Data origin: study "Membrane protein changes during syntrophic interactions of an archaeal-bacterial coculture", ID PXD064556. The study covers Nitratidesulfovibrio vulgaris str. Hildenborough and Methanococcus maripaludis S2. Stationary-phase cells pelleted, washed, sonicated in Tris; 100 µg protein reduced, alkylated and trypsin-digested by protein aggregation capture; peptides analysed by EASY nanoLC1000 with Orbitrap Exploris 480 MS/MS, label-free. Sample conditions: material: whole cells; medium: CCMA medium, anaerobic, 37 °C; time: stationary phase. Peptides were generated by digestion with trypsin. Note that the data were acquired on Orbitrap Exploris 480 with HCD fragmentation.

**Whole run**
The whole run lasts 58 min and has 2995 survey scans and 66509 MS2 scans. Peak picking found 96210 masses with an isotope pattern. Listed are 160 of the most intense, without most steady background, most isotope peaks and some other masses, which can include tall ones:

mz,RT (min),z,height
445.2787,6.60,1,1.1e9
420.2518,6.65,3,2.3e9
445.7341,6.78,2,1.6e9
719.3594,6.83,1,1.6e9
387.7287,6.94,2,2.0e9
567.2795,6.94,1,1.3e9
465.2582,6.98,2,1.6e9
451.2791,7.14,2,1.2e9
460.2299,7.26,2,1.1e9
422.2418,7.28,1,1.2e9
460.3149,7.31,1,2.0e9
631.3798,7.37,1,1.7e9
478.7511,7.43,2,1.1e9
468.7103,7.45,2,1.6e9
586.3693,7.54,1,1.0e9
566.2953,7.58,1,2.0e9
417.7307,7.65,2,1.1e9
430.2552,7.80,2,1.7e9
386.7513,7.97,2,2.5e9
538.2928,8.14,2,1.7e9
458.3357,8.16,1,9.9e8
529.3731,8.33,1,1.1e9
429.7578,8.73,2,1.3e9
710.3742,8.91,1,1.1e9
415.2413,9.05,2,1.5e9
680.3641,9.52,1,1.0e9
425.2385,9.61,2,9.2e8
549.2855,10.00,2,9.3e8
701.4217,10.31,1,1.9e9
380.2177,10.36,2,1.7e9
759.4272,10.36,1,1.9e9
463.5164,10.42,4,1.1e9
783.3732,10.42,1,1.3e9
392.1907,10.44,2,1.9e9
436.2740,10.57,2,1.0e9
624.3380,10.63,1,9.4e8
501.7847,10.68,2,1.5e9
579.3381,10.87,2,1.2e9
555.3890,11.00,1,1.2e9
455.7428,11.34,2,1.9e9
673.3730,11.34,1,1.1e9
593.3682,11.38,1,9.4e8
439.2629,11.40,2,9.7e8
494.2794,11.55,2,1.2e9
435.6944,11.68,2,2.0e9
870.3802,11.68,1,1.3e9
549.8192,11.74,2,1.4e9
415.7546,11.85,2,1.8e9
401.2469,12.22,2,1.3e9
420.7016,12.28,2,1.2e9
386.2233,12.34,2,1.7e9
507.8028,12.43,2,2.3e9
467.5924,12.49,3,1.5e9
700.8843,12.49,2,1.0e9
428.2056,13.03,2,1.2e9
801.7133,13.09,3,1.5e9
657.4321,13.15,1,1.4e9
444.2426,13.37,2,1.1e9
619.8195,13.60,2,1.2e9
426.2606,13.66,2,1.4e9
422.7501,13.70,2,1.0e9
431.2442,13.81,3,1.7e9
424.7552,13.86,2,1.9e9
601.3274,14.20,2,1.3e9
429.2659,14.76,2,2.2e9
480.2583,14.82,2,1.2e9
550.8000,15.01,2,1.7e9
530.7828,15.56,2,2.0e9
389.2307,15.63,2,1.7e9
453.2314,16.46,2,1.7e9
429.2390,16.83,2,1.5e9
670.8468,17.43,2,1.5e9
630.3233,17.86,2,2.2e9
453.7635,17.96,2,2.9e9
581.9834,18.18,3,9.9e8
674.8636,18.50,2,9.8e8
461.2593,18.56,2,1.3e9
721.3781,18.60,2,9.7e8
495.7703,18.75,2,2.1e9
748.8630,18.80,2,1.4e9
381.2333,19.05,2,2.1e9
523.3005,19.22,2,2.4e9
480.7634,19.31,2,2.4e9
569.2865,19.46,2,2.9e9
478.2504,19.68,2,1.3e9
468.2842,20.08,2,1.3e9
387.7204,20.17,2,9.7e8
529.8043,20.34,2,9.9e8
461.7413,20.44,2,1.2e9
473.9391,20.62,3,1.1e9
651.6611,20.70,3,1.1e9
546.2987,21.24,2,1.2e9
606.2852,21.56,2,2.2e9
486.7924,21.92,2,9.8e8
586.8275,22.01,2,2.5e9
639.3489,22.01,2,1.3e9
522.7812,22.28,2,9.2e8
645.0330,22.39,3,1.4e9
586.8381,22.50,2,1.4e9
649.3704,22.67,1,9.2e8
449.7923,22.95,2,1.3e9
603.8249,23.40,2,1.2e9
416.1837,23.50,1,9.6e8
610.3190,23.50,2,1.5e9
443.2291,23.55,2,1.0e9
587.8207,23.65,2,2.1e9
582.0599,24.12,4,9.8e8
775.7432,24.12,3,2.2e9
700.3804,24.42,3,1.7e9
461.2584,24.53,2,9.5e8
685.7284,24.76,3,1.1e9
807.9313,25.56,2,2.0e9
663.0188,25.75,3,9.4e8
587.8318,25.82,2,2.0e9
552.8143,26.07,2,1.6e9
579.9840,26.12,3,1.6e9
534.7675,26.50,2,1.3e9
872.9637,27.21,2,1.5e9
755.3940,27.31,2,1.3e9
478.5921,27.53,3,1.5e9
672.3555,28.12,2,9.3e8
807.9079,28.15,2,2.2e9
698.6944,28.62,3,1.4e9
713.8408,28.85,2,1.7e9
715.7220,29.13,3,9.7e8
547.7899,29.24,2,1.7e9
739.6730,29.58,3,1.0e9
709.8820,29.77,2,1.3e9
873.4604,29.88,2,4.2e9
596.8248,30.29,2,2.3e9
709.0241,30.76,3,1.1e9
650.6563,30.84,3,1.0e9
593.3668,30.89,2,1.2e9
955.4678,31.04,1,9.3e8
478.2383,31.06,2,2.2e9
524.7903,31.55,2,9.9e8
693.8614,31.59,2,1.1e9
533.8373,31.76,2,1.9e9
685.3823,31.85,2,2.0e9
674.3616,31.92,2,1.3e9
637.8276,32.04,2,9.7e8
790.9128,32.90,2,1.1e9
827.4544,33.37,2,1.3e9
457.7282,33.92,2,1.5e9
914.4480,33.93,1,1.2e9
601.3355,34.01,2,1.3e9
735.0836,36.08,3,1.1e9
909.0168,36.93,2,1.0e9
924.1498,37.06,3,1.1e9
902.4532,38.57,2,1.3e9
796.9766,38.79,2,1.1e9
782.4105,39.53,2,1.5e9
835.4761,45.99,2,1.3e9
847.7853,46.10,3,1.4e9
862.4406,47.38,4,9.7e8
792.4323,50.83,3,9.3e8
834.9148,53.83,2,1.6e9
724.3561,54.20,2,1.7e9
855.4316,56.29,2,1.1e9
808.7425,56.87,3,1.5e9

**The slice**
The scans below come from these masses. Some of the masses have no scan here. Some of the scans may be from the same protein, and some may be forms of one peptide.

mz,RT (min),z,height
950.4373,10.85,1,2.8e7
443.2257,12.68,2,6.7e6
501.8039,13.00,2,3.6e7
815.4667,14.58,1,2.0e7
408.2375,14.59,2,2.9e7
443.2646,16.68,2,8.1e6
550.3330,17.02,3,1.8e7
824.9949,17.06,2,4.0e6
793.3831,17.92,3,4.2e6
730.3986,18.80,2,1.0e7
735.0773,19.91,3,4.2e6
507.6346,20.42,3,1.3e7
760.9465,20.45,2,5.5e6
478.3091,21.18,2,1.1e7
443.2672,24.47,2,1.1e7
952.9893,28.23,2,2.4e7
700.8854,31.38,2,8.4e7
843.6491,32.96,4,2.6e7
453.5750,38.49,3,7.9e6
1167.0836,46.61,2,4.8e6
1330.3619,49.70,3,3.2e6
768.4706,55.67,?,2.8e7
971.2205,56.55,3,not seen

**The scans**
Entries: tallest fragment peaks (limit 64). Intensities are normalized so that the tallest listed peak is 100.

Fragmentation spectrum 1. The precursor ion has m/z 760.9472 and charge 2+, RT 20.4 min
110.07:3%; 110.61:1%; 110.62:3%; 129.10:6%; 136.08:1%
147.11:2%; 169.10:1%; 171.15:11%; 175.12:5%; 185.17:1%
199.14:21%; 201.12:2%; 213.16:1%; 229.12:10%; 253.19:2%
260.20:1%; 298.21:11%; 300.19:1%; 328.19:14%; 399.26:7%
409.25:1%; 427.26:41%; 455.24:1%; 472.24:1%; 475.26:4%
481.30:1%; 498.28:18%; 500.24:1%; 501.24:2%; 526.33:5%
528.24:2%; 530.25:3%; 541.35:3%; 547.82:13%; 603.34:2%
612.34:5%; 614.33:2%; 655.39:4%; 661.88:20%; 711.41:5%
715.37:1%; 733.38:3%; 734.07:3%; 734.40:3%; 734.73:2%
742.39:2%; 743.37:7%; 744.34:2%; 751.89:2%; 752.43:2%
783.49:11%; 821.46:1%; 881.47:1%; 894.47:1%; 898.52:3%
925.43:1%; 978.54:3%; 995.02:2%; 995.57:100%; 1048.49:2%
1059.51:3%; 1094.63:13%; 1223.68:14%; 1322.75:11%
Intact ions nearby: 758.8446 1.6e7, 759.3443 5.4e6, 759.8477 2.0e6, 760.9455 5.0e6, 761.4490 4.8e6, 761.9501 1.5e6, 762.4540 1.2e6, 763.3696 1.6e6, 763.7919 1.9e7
Peak assignments: 175.12 is y1, 541.35 is y5, 655.39 is y6, 783.49 is y7, 898.52 is y8, 995.57 is y9, 498.28 is y9^2, 1094.63 is y10, 547.82 is y10^2, 1223.68 is y11, 612.34 is y11^2, 1322.75 is y12, 661.88 is y12^2, 711.41 is y13^2, 199.14 is b2, 298.21 is b3, 427.26 is b4, 526.33 is b5, 978.54 is y9-NH3, 603.34 is y11-H2O^2, 409.25 is b4-H2O, 171.15 is a2, 399.26 is a4, 752.43 is parent-NH3^2, 185.17 is int. IV-CO, 201.12 is int. VE-CO, 213.16 is int. IV, 229.12 is int. VE, 328.19 is int. VVE
Match: VVVEVPDKNGPIVR - 0.99
Source protein: A-type ATP synthase subunit F (atpF, Q6LYE8, Methanococcus maripaludis)

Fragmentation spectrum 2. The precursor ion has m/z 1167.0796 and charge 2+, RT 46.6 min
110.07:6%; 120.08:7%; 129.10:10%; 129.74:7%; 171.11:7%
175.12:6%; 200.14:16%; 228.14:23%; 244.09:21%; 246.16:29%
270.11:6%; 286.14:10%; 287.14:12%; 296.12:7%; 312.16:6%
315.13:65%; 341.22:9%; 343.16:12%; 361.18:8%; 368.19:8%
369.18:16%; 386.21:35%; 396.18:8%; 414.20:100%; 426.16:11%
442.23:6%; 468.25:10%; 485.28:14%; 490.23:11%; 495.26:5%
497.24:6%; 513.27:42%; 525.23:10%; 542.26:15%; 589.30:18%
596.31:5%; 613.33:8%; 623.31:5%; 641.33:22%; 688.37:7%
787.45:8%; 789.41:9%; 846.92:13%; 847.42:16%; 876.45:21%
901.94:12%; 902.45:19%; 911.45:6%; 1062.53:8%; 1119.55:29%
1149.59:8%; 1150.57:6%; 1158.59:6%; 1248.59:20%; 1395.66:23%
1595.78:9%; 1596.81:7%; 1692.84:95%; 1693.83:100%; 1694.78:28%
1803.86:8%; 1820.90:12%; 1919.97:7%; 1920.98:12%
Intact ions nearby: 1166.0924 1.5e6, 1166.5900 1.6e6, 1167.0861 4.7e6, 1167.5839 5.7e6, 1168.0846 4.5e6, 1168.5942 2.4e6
Peak assignments: 175.12 is y1, 246.16 is y2, 361.18 is y3, 490.23 is y4, 589.30 is y5, 688.37 is y6, 789.41 is y7, 876.45 is y8, 1062.53 is y9, 1119.55 is y10, 1248.59 is y11, 1395.66 is y12, 1595.78 is y14, 1692.84 is y15, 846.92 is y15^2, 1820.90 is y16, 1919.97 is y17, 244.09 is b3, 315.13 is b4, 414.20 is b5, 513.27 is b6, 641.33 is b7, 1803.86 is y16-NH3, 901.94 is y16-H2O^2, 495.26 is b6-H2O, 623.31 is b7-H2O, 287.14 is a4, 386.21 is a5, 485.28 is a6, 613.33 is a7, 171.11 is int. AV, 200.14 is int. VQ-CO, 228.14 is int. VQ, 286.14 is int. DAV, 120.08 is F immonium, 847.42 is y15^2+i, 902.45 is y16-H2O^2+i, 1920.98 is y17+i
Match: GADAVVQPSLFEGWSTVVEDAR - 0.99
Source protein: Glycosyl transferase, group 1 family protein (DVU_2995, Q726W1, Nitratidesulfovibrio vulgaris)

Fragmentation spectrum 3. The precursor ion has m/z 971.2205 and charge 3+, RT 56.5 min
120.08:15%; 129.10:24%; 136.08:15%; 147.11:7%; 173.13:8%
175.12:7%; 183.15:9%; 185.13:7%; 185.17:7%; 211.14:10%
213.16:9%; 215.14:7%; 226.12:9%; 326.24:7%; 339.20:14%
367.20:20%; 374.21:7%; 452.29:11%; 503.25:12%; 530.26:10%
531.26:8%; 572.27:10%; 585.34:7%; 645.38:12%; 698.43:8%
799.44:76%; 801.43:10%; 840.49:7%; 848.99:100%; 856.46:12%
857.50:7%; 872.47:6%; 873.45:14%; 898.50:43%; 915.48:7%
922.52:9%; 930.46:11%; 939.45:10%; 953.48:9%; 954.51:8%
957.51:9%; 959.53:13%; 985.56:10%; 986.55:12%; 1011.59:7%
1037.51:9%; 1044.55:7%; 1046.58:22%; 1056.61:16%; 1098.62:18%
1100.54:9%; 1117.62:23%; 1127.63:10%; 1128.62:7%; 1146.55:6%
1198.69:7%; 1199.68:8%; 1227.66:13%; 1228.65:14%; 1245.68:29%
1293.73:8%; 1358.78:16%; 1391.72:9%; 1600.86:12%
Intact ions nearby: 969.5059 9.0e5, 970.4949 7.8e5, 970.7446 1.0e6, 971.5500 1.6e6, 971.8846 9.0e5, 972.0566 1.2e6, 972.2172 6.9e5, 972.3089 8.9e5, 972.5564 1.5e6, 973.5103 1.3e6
Peak assignments: 175.12 is y1, 799.44 is y7, 898.50 is y8, 1011.59 is y9, 1098.62 is y10, 1227.66 is y11, 1600.86 is y14, 213.16 is b2, 326.24 is b3, 857.50 is b8, 985.56 is b9, 1056.61 is b10, 1127.63 is b11, 1198.69 is b12, 572.27 is y5-NH3, 1228.65 is y23-NH3^2, 185.17 is a2, 374.21 is int. PLY, 503.25 is int. PLYE, 120.08 is F immonium, 136.08 is Y immonium
Match: IVLLFEAAQAAALPLYESIVPLADEVR - 0.99
Source protein: Glycosyl transferase, group 1 family protein (DVU_2995, Q726W1, Nitratidesulfovibrio vulgaris)
Apparently also in the isolation window: VFPGALLQASSGAVLQAVSK, charge 2, m/z 972.06; its peaks: 147.11 is y1, 585.34 is b6, 698.43 is b7, 1046.58 is y11, 1117.62 is y12, 1245.68 is y13

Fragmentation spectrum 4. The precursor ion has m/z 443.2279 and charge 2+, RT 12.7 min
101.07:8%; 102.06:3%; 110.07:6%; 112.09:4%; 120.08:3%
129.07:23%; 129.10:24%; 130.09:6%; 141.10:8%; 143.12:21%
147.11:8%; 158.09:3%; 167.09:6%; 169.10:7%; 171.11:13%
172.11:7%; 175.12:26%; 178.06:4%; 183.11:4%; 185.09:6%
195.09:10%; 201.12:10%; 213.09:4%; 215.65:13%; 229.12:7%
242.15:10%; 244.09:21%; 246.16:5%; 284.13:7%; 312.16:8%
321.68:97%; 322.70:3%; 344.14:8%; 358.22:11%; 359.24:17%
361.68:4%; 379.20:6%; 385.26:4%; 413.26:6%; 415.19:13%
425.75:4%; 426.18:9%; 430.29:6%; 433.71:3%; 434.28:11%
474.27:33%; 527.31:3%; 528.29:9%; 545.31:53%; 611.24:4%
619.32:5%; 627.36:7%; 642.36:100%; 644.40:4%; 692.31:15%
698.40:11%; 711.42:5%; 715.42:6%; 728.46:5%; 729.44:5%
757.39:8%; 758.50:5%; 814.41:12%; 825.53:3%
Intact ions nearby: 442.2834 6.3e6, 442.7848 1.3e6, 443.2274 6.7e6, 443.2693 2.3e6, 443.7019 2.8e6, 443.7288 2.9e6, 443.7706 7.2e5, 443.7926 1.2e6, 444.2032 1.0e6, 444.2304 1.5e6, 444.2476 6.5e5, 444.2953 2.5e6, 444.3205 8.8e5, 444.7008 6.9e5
Peak assignments: 175.12 is y1, 246.16 is y2, 359.24 is y3, 474.27 is y4, 545.31 is y5, 642.36 is y6, 321.68 is y6^2, 757.39 is y7, 379.20 is y7^2, 814.41 is y8, 129.07 is b2, 244.09 is b3, 158.09 is y1-NH3, 101.07 is a2, 141.10 is int. PA-CO, 169.10 is int. PA, 185.09 is int. DP-CO, 201.12 is int. DL-CO, 213.09 is int. DP, 229.12 is int. DL, 284.13 is int. DPA, 112.09 is R-NH3 immonium
Match: AGDPADLAR - 0.99
Source protein: Glycosyl transferase, group 1 family protein (DVU_2995, Q726W1, Nitratidesulfovibrio vulgaris)

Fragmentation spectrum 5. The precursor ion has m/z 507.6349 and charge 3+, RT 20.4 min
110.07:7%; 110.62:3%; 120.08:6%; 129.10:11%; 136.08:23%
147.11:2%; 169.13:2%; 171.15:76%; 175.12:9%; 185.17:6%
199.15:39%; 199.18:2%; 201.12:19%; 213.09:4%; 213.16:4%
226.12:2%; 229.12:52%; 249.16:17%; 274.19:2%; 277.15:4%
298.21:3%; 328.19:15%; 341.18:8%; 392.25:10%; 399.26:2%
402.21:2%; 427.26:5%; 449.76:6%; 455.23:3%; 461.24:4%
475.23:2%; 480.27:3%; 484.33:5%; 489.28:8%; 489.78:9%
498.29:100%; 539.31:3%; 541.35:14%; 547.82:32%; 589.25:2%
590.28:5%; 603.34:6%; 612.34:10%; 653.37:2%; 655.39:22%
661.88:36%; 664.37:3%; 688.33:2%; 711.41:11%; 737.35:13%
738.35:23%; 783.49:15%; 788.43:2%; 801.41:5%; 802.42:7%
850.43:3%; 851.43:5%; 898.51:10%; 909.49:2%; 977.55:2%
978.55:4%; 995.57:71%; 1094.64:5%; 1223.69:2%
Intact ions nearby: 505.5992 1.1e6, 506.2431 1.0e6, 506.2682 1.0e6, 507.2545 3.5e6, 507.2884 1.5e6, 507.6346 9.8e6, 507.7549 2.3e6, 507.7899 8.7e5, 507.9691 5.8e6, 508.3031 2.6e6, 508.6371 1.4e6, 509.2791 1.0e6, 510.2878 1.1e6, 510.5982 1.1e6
The same neutral mass as scan 1, in a different charge state and at about the same time. The peaks in common include that scan's y9, y9^2, y10, y10^2, y11, y11^2, y12^2 and y13^2.
Peak assignments: 175.12 is y1, 274.19 is y2, 484.33 is y4, 541.35 is y5, 655.39 is y6, 783.49 is y7, 392.25 is y7^2, 898.51 is y8, 449.76 is y8^2, 995.57 is y9, 498.29 is y9^2, 1094.64 is y10, 547.82 is y10^2, 1223.69 is y11, 612.34 is y11^2, 661.88 is y12^2, 711.41 is y13^2, 199.15 is b2, 298.21 is b3, 427.26 is b4, 977.55 is y9-H2O, 978.55 is y9-NH3, 489.28 is y9-H2O^2, 489.78 is y9-NH3^2, 539.31 is y10-NH3^2, 603.34 is y11-H2O^2, 653.37 is y12-NH3^2, 171.15 is a2, 399.26 is a4, 185.17 is int. IV-CO, 201.12 is int. VE-CO, 213.09 is int. PD, 213.16 is int. IV, 229.12 is int. VE, 328.19 is int. VVE, 341.18 is int. PDK, 455.23 is int. PDKN
Match: VVVEVPDKNGPIVR - 0.99
Source protein: A-type ATP synthase subunit F (atpF, Q6LYE8, Methanococcus maripaludis)
Apparently also in the isolation window: YLFEGQEK, charge 2, m/z 507.25; its peaks: 147.11 is y1, 277.15 is b2, 461.24 is y4, 737.35 is y6, 738.35 is b6, 850.43 is y7

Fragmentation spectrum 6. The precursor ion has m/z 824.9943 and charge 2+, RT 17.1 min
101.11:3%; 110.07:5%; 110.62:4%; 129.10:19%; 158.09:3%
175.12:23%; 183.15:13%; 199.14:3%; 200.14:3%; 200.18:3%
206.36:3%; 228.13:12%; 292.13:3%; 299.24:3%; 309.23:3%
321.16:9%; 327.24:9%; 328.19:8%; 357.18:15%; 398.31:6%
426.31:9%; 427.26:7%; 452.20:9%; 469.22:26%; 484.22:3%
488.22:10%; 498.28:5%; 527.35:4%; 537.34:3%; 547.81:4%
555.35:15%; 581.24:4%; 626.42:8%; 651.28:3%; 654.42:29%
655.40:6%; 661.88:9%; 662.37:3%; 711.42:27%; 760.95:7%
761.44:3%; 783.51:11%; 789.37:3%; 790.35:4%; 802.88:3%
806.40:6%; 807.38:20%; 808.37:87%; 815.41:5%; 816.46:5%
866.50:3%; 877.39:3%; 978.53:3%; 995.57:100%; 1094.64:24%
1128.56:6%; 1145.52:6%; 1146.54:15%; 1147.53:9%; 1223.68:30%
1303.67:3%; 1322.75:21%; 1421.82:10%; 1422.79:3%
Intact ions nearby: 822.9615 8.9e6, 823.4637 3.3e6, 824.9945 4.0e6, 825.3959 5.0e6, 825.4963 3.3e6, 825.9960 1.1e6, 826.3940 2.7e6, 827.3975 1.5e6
Against scan 5, this peptide measures about 128.09 Da heavier. Recurring here: that scan's y1, y9, y9^2, y10, y11, y12^2 and y13^2. Moved by the same mass: scan 5's b2 to 327.24 (b3 here), b3 to 426.31 (b4 here), b4 to 555.35 (b5 here).
Peak assignments: 175.12 is y1, 995.57 is y9, 498.28 is y9^2, 1094.64 is y10, 1223.68 is y11, 1322.75 is y12, 661.88 is y12^2, 1421.82 is y13, 711.42 is y13^2, 760.95 is y14^2, 327.24 is b3, 426.31 is b4, 555.35 is b5, 654.42 is b6, 866.50 is b8, 158.09 is y1-NH3, 309.23 is b3-H2O, 537.34 is b5-H2O, 101.11 is a1, 200.18 is a2, 299.24 is a3, 626.42 is a6, 199.14 is int. VV, 328.19 is int. VVE, 427.26 is int. VVVE
Match: KVVVEVPDKNGPIVR - 0.99
Source protein: A-type ATP synthase subunit F (atpF, Q6LYE8, Methanococcus maripaludis)

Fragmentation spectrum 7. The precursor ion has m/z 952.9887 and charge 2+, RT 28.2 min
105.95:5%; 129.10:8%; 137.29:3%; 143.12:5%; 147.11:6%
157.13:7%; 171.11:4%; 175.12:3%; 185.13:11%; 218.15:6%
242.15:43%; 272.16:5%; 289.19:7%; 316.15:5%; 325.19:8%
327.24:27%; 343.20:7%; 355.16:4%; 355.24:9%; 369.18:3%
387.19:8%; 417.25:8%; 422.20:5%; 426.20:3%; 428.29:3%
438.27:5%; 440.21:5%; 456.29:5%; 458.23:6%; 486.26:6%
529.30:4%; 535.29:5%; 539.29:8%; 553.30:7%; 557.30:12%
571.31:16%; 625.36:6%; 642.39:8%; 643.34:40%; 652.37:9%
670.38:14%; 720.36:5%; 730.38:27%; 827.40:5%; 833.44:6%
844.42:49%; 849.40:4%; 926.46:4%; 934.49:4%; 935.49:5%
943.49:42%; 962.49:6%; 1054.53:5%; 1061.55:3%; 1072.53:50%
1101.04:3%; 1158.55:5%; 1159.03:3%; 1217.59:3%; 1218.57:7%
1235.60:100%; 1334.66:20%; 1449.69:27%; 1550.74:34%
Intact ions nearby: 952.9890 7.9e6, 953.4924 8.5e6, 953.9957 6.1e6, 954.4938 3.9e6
Peak assignments: 147.11 is y1, 218.15 is y2, 289.19 is y3, 417.25 is y4, 643.34 is y6, 730.38 is y7, 844.42 is y8, 943.49 is y9, 1072.53 is y10, 1235.60 is y11, 1334.66 is y12, 1449.69 is y13, 1550.74 is y14, 185.13 is b2, 242.15 is b3, 355.24 is b4, 456.29 is b5, 571.31 is b6, 670.38 is b7, 833.44 is b8, 962.49 is b9, 1061.55 is b10, 129.10 is y1-H2O, 272.16 is y3-NH3, 827.40 is y8-NH3, 926.46 is y9-NH3, 1054.53 is y10-H2O, 1217.59 is y11-H2O, 1218.57 is y11-NH3, 438.27 is b5-H2O, 553.30 is b6-H2O, 652.37 is b7-H2O, 157.13 is a2, 327.24 is a4, 428.29 is a5, 642.39 is a7, 934.49 is a9, 143.12 is int. GL-CO, 171.11 is int. GL, 316.15 is int. TDV, 343.20 is int. AGLT, 355.16 is int. PEQ, 387.19 is int. GLTD, 426.20 is int. PEQA
Match: LAGLTDVYEVNSPEQAAK - 0.99
Source protein: A-type ATP synthase subunit F (atpF, Q6LYE8, Methanococcus maripaludis)

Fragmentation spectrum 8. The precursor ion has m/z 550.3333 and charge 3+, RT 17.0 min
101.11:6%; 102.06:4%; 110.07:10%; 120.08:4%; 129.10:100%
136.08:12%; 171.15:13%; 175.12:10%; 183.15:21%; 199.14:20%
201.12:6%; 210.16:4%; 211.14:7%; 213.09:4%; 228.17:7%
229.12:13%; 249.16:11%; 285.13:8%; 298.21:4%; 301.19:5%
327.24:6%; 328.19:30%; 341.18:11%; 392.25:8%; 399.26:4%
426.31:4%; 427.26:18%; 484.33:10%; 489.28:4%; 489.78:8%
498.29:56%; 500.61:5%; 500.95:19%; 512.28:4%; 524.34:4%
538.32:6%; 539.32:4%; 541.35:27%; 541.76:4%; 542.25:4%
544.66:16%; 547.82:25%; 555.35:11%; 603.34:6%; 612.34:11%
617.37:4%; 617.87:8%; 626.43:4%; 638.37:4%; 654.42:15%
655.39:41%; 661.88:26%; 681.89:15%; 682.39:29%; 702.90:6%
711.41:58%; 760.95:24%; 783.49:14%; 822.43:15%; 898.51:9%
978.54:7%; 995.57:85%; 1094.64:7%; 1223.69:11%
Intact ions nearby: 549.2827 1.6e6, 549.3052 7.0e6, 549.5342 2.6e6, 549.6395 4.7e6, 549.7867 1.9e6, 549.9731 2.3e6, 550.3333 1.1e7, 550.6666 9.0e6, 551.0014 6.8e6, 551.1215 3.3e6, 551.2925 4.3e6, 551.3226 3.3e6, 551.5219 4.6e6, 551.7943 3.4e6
Same neutral mass as scan 6, at another charge and at about the same time. The peaks in common include that scan's y1, y9, y9^2, y10, y11, y12^2, y13^2 and y14^2.
Peak assignments: 175.12 is y1, 484.33 is y4, 541.35 is y5, 655.39 is y6, 783.49 is y7, 392.25 is y7^2, 898.51 is y8, 995.57 is y9, 498.29 is y9^2, 1094.64 is y10, 547.82 is y10^2, 1223.69 is y11, 612.34 is y11^2, 661.88 is y12^2, 711.41 is y13^2, 760.95 is y14^2, 228.17 is b2, 327.24 is b3, 426.31 is b4, 555.35 is b5, 654.42 is b6, 978.54 is y9-NH3, 489.78 is y9-NH3^2, 603.34 is y11-H2O^2, 702.90 is y13-NH3^2, 210.16 is b2-H2O, 211.14 is b2-NH3, 538.32 is b5-NH3, 101.11 is a1, 626.43 is a6, 544.66 is parent-NH3^3, 171.15 is int. VV-CO, 199.14 is int. VV, 201.12 is int. VE-CO, 213.09 is int. PD, 229.12 is int. VE, 298.21 is int. VVV, 328.19 is int. VVE, 341.18 is int. PDK, 427.26 is int. VVVE, 102.06 is E immonium
Match: KVVVEVPDKNGPIVR - 0.99
Source protein: A-type ATP synthase subunit F (atpF, Q6LYE8, Methanococcus maripaludis)

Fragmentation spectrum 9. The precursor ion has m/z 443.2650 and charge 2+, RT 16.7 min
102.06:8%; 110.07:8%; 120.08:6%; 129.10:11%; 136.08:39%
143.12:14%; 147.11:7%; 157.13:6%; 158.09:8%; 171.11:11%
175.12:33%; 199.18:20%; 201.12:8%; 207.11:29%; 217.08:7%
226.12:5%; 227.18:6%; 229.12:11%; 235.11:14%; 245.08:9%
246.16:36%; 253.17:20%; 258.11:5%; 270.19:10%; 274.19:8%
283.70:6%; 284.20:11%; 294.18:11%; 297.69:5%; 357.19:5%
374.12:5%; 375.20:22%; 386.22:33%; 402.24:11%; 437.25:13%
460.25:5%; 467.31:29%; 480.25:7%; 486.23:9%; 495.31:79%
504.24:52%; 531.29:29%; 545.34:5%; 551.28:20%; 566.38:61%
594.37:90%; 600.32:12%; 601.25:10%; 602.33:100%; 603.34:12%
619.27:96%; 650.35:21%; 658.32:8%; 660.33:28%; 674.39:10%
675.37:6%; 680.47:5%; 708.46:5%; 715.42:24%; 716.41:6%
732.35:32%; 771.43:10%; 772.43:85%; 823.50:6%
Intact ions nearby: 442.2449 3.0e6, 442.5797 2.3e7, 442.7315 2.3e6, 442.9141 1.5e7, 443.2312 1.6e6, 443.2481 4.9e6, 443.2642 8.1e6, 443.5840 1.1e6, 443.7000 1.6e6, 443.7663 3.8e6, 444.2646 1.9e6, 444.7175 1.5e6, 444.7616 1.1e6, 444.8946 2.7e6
Peak assignments: 175.12 is y1, 274.19 is y2, 402.24 is y3, 531.29 is y4, 602.33 is y5, 715.42 is y6, 772.43 is y7, 171.11 is b2, 284.20 is b3, 158.09 is y1-NH3, 143.12 is a2, 102.06 is E immonium
Match: LGIAEQVR - 0.99
Source protein: Glycosyl transferase, group 1 family protein (DVU_2995, Q726W1, Nitratidesulfovibrio vulgaris)
Apparently also in the isolation window: LRPGAVLDEEAR, charge 3, m/z 442.58; its peaks: 246.16 is y2, 270.19 is b2, 375.20 is y3, 495.31 is b5, 504.24 is y4, 594.37 is b6, 619.27 is y5, 732.35 is y6

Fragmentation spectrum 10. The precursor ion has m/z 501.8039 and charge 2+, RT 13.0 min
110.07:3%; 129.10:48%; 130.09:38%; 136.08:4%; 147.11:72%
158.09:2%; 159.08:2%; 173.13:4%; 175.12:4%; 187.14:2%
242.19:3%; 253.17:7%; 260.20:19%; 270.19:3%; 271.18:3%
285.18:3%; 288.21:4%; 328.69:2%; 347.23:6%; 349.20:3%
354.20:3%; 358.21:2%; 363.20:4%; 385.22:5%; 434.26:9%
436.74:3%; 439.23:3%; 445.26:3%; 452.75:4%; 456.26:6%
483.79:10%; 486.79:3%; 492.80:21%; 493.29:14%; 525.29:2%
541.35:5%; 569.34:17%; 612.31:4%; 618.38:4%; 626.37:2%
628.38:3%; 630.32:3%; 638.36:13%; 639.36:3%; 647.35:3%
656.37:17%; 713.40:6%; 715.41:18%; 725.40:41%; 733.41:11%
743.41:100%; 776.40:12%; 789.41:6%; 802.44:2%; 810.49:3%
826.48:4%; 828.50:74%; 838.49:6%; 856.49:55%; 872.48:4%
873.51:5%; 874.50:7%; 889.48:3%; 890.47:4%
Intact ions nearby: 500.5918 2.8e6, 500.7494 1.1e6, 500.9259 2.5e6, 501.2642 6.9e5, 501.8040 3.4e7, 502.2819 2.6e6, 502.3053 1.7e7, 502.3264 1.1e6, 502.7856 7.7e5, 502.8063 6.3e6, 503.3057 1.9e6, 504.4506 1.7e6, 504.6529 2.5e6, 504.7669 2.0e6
Peak assignments: 147.11 is y1, 260.20 is y2, 347.23 is y3, 434.26 is y4, 618.38 is y6, 733.41 is y7, 445.26 is y8^2, 270.19 is b2, 385.22 is b3, 456.26 is b4, 569.34 is b5, 285.18 is b5^2, 656.37 is b6, 328.69 is b6^2, 743.41 is b7, 856.49 is b8, 129.10 is y1-H2O, 130.09 is y1-NH3, 242.19 is y2-H2O, 872.48 is y8-NH3, 436.74 is y8-NH3^2, 253.17 is b2-NH3, 439.23 is b4-NH3, 638.36 is b6-H2O, 639.36 is b6-NH3, 725.40 is b7-H2O, 363.20 is b7-H2O^2, 838.49 is b8-H2O, 541.35 is a5, 628.38 is a6, 715.41 is a7, 828.50 is a8, 492.80 is parent-H2O^2, 493.29 is parent-NH3^2
Match: IRDAISSIK - 0.99
Source protein: A-type ATP synthase subunit F (atpF, Q6LYE8, Methanococcus maripaludis)

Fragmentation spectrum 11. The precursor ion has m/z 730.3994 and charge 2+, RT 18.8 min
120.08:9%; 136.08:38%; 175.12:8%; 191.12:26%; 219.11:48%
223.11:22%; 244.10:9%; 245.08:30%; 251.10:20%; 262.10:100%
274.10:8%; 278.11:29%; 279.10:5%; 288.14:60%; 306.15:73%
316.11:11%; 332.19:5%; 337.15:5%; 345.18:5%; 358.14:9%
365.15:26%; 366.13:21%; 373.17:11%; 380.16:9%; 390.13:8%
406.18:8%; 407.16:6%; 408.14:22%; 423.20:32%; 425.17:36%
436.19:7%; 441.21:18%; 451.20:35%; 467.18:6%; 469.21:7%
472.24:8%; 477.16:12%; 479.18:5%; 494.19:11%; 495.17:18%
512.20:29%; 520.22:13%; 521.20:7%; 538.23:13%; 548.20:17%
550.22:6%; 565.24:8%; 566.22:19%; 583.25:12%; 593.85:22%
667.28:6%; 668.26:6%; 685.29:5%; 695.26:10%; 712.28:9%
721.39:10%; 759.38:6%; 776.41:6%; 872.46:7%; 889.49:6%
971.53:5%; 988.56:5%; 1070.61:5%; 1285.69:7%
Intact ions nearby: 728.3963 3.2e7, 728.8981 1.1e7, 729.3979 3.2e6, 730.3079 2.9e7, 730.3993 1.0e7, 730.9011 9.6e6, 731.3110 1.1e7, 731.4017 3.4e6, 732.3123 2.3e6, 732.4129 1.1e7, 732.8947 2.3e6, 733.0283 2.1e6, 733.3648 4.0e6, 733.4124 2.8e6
Peak assignments: 175.12 is y1, 776.41 is y7, 889.49 is y8, 988.56 is y9, 593.85 is y11^2, 274.10 is b3, 373.17 is b4, 472.24 is b5, 1285.69 is b13, 759.38 is y7-NH3, 872.46 is y8-NH3, 971.53 is y9-NH3, 1070.61 is y10-NH3, 345.18 is a4, 721.39 is parent-H2O^2
Match: SADVVVLSSEAARR - 0.90
Source protein: Glycosyl transferase, group 1 family protein (DVU_2995, Q726W1, Nitratidesulfovibrio vulgaris)

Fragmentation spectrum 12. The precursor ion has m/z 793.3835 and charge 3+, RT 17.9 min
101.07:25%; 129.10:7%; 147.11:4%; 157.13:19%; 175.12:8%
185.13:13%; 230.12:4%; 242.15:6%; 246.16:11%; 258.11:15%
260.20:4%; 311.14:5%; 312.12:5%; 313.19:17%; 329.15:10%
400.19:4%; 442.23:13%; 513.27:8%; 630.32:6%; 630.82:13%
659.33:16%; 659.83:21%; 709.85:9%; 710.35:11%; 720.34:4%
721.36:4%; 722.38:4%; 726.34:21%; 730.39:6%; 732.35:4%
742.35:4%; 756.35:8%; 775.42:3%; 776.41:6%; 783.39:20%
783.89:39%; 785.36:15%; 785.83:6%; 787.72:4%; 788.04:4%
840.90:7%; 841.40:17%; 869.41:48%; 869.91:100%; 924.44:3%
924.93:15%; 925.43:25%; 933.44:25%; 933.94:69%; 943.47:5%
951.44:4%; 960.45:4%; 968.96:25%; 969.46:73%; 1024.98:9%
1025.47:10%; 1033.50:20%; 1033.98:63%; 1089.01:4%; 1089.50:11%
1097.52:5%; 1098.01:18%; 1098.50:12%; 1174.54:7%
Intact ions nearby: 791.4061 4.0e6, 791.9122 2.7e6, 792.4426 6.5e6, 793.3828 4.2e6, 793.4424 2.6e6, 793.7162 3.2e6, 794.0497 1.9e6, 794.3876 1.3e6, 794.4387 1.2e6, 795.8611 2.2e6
Peak assignments: 175.12 is y1, 246.16 is y2, 659.33 is y12^2, 709.85 is y13^2, 783.39 is y14^2, 840.90 is y15^2, 869.41 is y16^2, 933.44 is y17^2, 968.96 is y18^2, 1097.52 is y20^2, 185.13 is b2, 313.19 is b3, 442.23 is b4, 513.27 is b5, 960.45 is b9, 230.12 is y4-NH3^2, 924.44 is y17-H2O^2, 924.93 is y17-NH3^2, 1024.98 is y19-NH3^2, 1089.01 is y20-NH3^2, 157.13 is a2, 787.72 is parent-NH3^3, 311.14 is int. QEA-H2O, 329.15 is int. QEA, 101.07 is Q immonium, 659.83 is y12^2+i, 710.35 is y13^2+i, 869.91 is y16^2+i, 925.43 is y17-NH3^2+i
Match: ALQEAQGDFTPTAGTERETEAR - 0.99
Source protein: Glycosyl transferase, group 1 family protein (DVU_2995, Q726W1, Nitratidesulfovibrio vulgaris)

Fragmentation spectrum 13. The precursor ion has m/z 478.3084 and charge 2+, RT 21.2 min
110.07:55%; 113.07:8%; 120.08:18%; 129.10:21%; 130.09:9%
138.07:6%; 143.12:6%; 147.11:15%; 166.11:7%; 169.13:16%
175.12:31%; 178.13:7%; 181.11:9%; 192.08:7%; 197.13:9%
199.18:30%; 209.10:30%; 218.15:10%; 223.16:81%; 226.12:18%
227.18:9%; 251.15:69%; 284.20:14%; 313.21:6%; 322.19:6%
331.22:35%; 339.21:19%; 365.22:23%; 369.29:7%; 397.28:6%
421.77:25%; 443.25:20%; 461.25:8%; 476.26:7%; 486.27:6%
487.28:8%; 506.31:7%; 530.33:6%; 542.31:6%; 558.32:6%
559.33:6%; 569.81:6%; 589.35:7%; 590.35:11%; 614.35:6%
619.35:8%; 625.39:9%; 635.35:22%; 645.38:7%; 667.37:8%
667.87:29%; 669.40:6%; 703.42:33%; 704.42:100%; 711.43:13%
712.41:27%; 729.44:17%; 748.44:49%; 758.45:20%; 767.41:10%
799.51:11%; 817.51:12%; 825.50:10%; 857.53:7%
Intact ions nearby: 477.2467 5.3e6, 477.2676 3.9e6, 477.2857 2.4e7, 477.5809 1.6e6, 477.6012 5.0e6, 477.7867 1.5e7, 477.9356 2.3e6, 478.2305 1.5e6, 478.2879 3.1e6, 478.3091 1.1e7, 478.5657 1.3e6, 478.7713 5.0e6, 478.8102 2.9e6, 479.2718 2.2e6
Peak assignments: 175.12 is y1, 331.22 is y2, 559.33 is y4, 729.44 is y6, 365.22 is y6^2, 421.77 is y7^2, 227.18 is b2, 284.20 is b3, 397.28 is b4, 625.39 is b6, 313.21 is y2-H2O, 542.31 is y4-NH3, 711.43 is y6-H2O, 712.41 is y6-NH3, 825.50 is y7-NH3, 199.18 is a2, 369.29 is a4
Match: ILGLIDRR - 0.99
Source protein: Glycosyl transferase, group 1 family protein (DVU_2995, Q726W1, Nitratidesulfovibrio vulgaris)
Apparently also in the isolation window: AHLEAIFR, charge 2, m/z 478.77; its peaks: 209.10 is b2, 322.19 is b3, 506.31 is y4, 635.35 is b6, 748.44 is y6

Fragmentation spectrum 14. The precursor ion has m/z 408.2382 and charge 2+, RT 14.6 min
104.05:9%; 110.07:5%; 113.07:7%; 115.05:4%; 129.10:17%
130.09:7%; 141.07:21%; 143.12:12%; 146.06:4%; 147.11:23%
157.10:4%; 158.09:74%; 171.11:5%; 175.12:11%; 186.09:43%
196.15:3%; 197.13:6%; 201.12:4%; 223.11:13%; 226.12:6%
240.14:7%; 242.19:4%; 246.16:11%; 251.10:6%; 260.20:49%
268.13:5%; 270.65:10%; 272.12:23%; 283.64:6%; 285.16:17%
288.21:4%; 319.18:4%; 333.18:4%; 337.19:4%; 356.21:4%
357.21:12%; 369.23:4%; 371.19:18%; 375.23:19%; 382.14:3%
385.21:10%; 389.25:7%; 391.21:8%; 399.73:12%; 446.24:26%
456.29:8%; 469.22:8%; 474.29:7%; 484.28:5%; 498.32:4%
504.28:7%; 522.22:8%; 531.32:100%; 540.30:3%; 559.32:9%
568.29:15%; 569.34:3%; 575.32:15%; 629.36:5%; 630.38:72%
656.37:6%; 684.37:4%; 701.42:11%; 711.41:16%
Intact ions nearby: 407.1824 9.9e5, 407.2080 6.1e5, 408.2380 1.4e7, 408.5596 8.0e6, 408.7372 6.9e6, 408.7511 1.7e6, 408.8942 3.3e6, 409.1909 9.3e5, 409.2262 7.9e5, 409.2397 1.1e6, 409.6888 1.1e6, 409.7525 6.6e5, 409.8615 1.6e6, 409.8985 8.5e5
Peak assignments: 147.11 is y1, 260.20 is y2, 375.23 is y3, 474.29 is y4, 531.32 is y5, 630.38 is y6, 701.42 is y7, 186.09 is b2, 285.16 is b3, 129.10 is y1-H2O, 130.09 is y1-NH3, 242.19 is y2-H2O, 357.21 is y3-H2O, 456.29 is y4-H2O, 268.13 is b3-NH3, 158.09 is a2, 143.12 is int. AV-CO, 157.10 is int. VG, 171.11 is int. AV, 272.12 is int. GVD, 371.19 is int. VGVD, 385.21 is int. GVDI
Match: NAVGVDIK - 0.99
Source protein: A-type ATP synthase subunit F (atpF, Q6LYE8, Methanococcus maripaludis)
Apparently also in the isolation window: ALHM[Oxidation]VPLAEAR, charge 3, m/z 408.56; its peaks: 175.12 is y1, 246.16 is y2, 446.24 is y4, 469.22 is b4, 559.32 is y5, 568.29 is b5, 656.37 is y6

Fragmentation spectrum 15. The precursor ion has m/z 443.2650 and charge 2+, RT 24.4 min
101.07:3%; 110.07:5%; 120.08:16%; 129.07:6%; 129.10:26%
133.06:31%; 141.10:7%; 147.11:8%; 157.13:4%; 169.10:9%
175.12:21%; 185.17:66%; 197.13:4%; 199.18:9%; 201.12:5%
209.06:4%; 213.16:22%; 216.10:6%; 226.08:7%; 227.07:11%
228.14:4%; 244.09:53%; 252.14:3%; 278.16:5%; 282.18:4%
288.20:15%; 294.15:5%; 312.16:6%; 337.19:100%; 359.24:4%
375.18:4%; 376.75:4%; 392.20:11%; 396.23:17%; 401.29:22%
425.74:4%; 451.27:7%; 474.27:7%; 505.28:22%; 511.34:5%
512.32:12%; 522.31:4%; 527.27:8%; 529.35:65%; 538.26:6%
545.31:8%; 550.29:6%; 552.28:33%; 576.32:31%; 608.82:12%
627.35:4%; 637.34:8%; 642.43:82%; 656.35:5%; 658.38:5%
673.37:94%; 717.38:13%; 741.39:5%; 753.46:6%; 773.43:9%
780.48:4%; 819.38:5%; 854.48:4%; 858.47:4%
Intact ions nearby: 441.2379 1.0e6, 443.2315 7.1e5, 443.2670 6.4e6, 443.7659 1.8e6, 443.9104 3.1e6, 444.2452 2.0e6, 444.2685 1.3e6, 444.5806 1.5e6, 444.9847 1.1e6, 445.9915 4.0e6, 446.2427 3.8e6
Peak assignments: 175.12 is y1, 288.20 is y2, 401.29 is y3, 529.35 is y4, 642.43 is y5, 244.09 is b2, 511.34 is y4-H2O, 512.32 is y4-NH3, 753.46 is y6-NH3, 226.08 is b2-H2O, 227.07 is b2-NH3, 216.10 is a2, 101.07 is Q immonium
Match: DQIQLLR - 0.90
Source protein: Glycosyl transferase, group 1 family protein (DVU_2995, Q726W1, Nitratidesulfovibrio vulgaris)

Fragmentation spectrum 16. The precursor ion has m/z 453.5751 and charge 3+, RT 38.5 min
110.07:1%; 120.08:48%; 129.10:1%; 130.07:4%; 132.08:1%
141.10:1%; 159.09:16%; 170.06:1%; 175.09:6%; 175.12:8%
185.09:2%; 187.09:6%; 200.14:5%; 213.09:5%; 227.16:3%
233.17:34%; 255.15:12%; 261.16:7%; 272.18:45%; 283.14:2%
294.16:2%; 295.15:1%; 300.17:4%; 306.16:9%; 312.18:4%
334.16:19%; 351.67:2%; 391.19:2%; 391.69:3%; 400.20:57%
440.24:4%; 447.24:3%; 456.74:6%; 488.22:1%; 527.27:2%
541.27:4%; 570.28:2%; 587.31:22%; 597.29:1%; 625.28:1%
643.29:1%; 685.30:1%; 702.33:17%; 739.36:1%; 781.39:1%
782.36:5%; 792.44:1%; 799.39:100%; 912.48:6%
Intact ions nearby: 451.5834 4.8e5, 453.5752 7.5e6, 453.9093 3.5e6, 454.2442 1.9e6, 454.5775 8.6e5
Peak assignments: 175.12 is y1, 312.18 is y2, 440.24 is y3, 587.31 is y4, 294.16 is y4^2, 702.33 is y5, 351.67 is y5^2, 799.39 is y6, 400.20 is y6^2, 912.48 is y7, 456.74 is y7^2, 261.16 is b2, 447.24 is b3, 295.15 is y2-NH3, 570.28 is y4-NH3, 685.30 is y5-NH3, 782.36 is y6-NH3, 391.19 is y6-H2O^2, 391.69 is y6-NH3^2, 541.27 is y8-NH3^2, 233.17 is a2, 185.09 is int. PD-CO, 213.09 is int. PD, 272.18 is int. WI-CO, 300.17 is int. WI, 306.16 is int. FW-CO, 334.16 is int. FW, 488.22 is int. PDFQ, 625.28 is int. PDFQH, 110.07 is H immonium, 120.08 is F immonium, 159.09 is W immonium
Match: LFWIPDFQHR - 0.99
Source protein: Glycosyl transferase, group 1 family protein (DVU_2995, Q726W1, Nitratidesulfovibrio vulgaris)

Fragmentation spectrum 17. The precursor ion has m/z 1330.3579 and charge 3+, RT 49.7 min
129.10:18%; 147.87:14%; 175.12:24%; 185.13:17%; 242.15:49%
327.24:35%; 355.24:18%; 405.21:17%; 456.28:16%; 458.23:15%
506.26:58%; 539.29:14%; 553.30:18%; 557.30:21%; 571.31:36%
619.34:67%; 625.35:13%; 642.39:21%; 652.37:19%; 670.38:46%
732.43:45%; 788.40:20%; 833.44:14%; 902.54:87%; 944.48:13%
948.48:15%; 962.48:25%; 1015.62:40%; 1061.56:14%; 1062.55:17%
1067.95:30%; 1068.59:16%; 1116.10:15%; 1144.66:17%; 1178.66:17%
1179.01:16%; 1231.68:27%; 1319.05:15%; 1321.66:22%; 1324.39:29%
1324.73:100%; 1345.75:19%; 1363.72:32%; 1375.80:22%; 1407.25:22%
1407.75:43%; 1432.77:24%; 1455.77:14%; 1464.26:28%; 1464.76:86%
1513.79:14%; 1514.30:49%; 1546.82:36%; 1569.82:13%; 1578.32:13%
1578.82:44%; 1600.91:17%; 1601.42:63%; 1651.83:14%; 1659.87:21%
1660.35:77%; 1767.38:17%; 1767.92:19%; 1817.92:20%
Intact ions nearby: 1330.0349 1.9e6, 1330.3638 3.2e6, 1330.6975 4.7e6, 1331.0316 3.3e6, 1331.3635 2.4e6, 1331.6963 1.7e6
Relative to scan 7, the neutral mass is about 2084.09 Da heavier. The peaks in common include scan 7's b3, b4, b5, b6, b7, b8, b9 and b10.
Peak assignments: 175.12 is y1, 405.21 is y3, 506.26 is y4, 619.34 is y5, 732.43 is y6, 902.54 is y8, 1015.62 is y9, 1144.66 is y10, 1345.75 is y12, 1432.77 is y13, 1546.82 is y14, 1363.72 is y25^2, 1407.25 is y26^2, 1464.76 is y27^2, 1514.30 is y28^2, 1578.82 is y29^2, 1660.35 is y30^2, 1767.38 is y32^2, 1817.92 is y33^2, 185.13 is b2, 242.15 is b3, 355.24 is b4, 456.28 is b5, 571.31 is b6, 670.38 is b7, 833.44 is b8, 962.48 is b9, 1061.56 is b10, 944.48 is b18^2, 1569.82 is y29-H2O^2, 1651.83 is y30-NH3^2, 553.30 is b6-H2O, 652.37 is b7-H2O, 327.24 is a4, 1062.55 is b10+i, 1407.75 is y26^2+i
Match: LAGLTDVYEVN[Deamidated]SPEQAAKAIEELNSNSEIGLIITTER - 0.75 / LAGLTDVYEVNSPEQAAKAIEELNSNSEIGLIITTER isolated at M+1 - 0.15
Source protein: A-type ATP synthase subunit F (atpF, Q6LYE8, Methanococcus maripaludis)

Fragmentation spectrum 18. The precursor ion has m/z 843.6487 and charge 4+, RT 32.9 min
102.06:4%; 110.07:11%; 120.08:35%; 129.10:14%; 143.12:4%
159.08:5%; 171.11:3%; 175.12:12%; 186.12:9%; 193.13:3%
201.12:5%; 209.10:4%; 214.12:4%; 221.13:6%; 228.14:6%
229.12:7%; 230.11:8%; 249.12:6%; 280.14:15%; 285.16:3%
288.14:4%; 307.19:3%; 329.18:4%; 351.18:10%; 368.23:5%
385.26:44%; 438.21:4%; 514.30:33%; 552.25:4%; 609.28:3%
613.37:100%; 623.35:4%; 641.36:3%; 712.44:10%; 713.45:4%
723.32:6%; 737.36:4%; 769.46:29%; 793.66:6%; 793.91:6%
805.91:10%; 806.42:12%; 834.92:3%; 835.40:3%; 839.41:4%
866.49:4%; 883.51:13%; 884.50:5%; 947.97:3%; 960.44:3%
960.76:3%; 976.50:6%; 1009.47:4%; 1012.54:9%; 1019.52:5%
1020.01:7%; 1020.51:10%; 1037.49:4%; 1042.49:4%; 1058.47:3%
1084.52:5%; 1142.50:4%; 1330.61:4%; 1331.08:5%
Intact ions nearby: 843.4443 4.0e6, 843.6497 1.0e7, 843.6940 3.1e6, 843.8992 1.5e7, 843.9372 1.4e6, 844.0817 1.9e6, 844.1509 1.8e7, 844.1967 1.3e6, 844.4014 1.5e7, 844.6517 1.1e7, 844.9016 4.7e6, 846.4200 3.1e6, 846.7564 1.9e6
Peak assignments: none
Match: no peptide assigned

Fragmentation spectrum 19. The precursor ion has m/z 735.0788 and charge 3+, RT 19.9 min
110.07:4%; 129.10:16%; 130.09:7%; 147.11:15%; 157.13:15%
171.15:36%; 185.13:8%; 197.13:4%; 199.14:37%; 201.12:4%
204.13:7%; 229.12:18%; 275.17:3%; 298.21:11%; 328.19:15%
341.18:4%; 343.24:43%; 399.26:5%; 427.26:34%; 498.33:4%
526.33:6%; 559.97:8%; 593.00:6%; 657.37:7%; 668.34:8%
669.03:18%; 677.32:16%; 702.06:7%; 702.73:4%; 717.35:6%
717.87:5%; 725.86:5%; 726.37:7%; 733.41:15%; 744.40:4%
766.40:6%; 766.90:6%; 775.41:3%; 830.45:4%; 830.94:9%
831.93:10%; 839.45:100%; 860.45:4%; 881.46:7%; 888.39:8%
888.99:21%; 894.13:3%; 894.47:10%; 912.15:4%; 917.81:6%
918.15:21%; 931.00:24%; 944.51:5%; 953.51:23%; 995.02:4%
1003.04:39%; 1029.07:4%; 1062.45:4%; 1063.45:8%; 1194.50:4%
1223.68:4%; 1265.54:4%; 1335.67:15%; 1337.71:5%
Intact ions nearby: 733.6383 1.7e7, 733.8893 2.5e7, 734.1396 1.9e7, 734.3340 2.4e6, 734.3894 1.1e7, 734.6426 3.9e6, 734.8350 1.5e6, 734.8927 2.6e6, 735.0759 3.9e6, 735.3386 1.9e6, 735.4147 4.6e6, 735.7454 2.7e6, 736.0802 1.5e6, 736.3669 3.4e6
Compared with scan 5, the neutral mass is about 682.33 Da heavier. Shared peaks include scan 5's b2, b3 and b4. Shifted by that mass, divided by the ion's charge: that scan's y5 to 1223.68 (y11 here), y7^2 to 733.41 (y13^2 here), y9^2 to 839.45 (y15^2 here), y10^2 to 888.99 (y16^2 here), y11^2 to 953.51 (y17^2 here).
Peak assignments: 147.11 is y1, 343.24 is y3, 1223.68 is y11, 733.41 is y13^2, 839.45 is y15^2, 888.99 is y16^2, 953.51 is y17^2, 1003.04 is y18^2, 669.03 is y18^3, 702.06 is y19^3, 199.14 is b2, 298.21 is b3, 427.26 is b4, 526.33 is b5, 931.00 is b17^2, 129.10 is y1-H2O, 130.09 is y1-NH3, 830.45 is y15-H2O^2, 830.94 is y15-NH3^2, 944.51 is y17-H2O^2, 171.15 is a2, 399.26 is a4, 498.33 is a5, 197.13 is int. VP, 201.12 is int. VE-CO, 229.12 is int. VE, 328.19 is int. VVE, 341.18 is int. PDK
Match: VVVEVPDKNGPIVRENDPVK - 0.90
Source protein: A-type ATP synthase subunit F (atpF, Q6LYE8, Methanococcus maripaludis)

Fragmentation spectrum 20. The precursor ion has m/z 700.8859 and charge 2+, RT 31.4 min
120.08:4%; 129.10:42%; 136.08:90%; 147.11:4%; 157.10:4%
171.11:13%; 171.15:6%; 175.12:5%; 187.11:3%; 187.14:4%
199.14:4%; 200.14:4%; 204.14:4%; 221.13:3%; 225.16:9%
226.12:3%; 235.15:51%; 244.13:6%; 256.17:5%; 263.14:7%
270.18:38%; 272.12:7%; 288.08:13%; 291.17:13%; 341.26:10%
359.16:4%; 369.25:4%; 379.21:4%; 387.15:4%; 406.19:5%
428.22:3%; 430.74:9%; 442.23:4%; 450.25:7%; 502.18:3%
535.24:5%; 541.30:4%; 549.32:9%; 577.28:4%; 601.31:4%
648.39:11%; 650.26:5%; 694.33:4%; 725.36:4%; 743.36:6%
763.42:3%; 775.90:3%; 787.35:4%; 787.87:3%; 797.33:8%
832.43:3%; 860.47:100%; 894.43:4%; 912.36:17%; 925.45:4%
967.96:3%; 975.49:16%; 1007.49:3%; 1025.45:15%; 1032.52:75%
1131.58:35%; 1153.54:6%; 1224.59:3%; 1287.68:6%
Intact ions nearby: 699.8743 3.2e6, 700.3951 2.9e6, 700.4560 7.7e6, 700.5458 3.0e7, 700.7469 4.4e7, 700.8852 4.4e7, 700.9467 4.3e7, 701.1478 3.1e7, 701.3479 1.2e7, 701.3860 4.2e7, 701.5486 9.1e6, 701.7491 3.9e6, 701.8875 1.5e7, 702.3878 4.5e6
Peak assignments: 175.12 is y1, 379.21 is y3, 450.25 is y4, 549.32 is y5, 648.39 is y6, 763.42 is y7, 860.47 is y8, 430.74 is y8^2, 975.49 is y9, 1032.52 is y10, 1131.58 is y11, 1287.68 is y13, 171.11 is b2, 270.18 is b3, 369.25 is b4, 541.30 is b6, 341.26 is a4, 129.10 is int. GV-CO, 157.10 is int. GV, 171.15 is int. VV-CO, 199.14 is int. VV, 256.17 is int. GVV, 272.12 is int. VGD, 120.08 is F immonium
Match: IGVVGDPDVVAGFR - 0.99
Source protein: A-type ATP synthase subunit F (atpF, Q6LYE8, Methanococcus maripaludis)

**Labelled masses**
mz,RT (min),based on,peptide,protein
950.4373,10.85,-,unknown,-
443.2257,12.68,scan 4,AGDPADLAR,"Glycosyl transferase, group 1 family protein (Q726W1)"
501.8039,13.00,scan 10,IRDAISSIK,atpF
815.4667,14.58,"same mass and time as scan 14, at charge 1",NAVGVDIK,atpF
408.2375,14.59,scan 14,NAVGVDIK,atpF
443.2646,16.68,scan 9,LGIAEQVR,"Glycosyl transferase, group 1 family protein (Q726W1)"
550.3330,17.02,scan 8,KVVVEVPDKNGPIVR,atpF
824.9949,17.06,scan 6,KVVVEVPDKNGPIVR,atpF
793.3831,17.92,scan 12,ALQEAQGDFTPTAGTERETEAR,"Glycosyl transferase, group 1 family protein (Q726W1)"
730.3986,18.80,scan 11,SADVVVLSSEAARR,"Glycosyl transferase, group 1 family protein (Q726W1)"
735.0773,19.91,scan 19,VVVEVPDKNGPIVRENDPVK,atpF
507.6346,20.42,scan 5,VVVEVPDKNGPIVR,atpF
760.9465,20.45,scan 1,VVVEVPDKNGPIVR,atpF
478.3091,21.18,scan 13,ILGLIDRR,"Glycosyl transferase, group 1 family protein (Q726W1)"
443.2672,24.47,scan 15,DQIQLLR,"Glycosyl transferase, group 1 family protein (Q726W1)"
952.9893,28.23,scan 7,LAGLTDVYEVNSPEQAAK,atpF
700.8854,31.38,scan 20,IGVVGDPDVVAGFR,atpF
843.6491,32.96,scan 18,unknown,-
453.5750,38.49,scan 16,LFWIPDFQHR,"Glycosyl transferase, group 1 family protein (Q726W1)"
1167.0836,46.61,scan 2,GADAVVQPSLFEGWSTVVEDAR,"Glycosyl transferase, group 1 family protein (Q726W1)"
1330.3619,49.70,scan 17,LAGLTDVYEVN[Deamidated]SPEQAAKAIEELNSNSEIGLIITTER (modification uncertain),atpF
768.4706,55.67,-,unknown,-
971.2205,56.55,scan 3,IVLLFEAAQAAALPLYESIVPLADEVR,"Glycosyl transferase, group 1 family protein (Q726W1)"

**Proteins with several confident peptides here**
- Scans 1, 5, 6, 7, 8, 10, 14, 17, 19 and 20: 8 peptides of A-type ATP synthase subunit F (atpF, Q6LYE8, Methanococcus maripaludis). These scans cover residues 3-53, 58-87 and 92-99 of its 99 residues.
- Scans 2, 3, 4, 9, 11, 12, 13, 15 and 16: 9 peptides of Glycosyl transferase, group 1 family protein (DVU_2995, Q726W1, Nitratidesulfovibrio vulgaris). These scans cover residues 39-65, 109-118, 142-155, 256-300 and 327-357 of its 387 residues.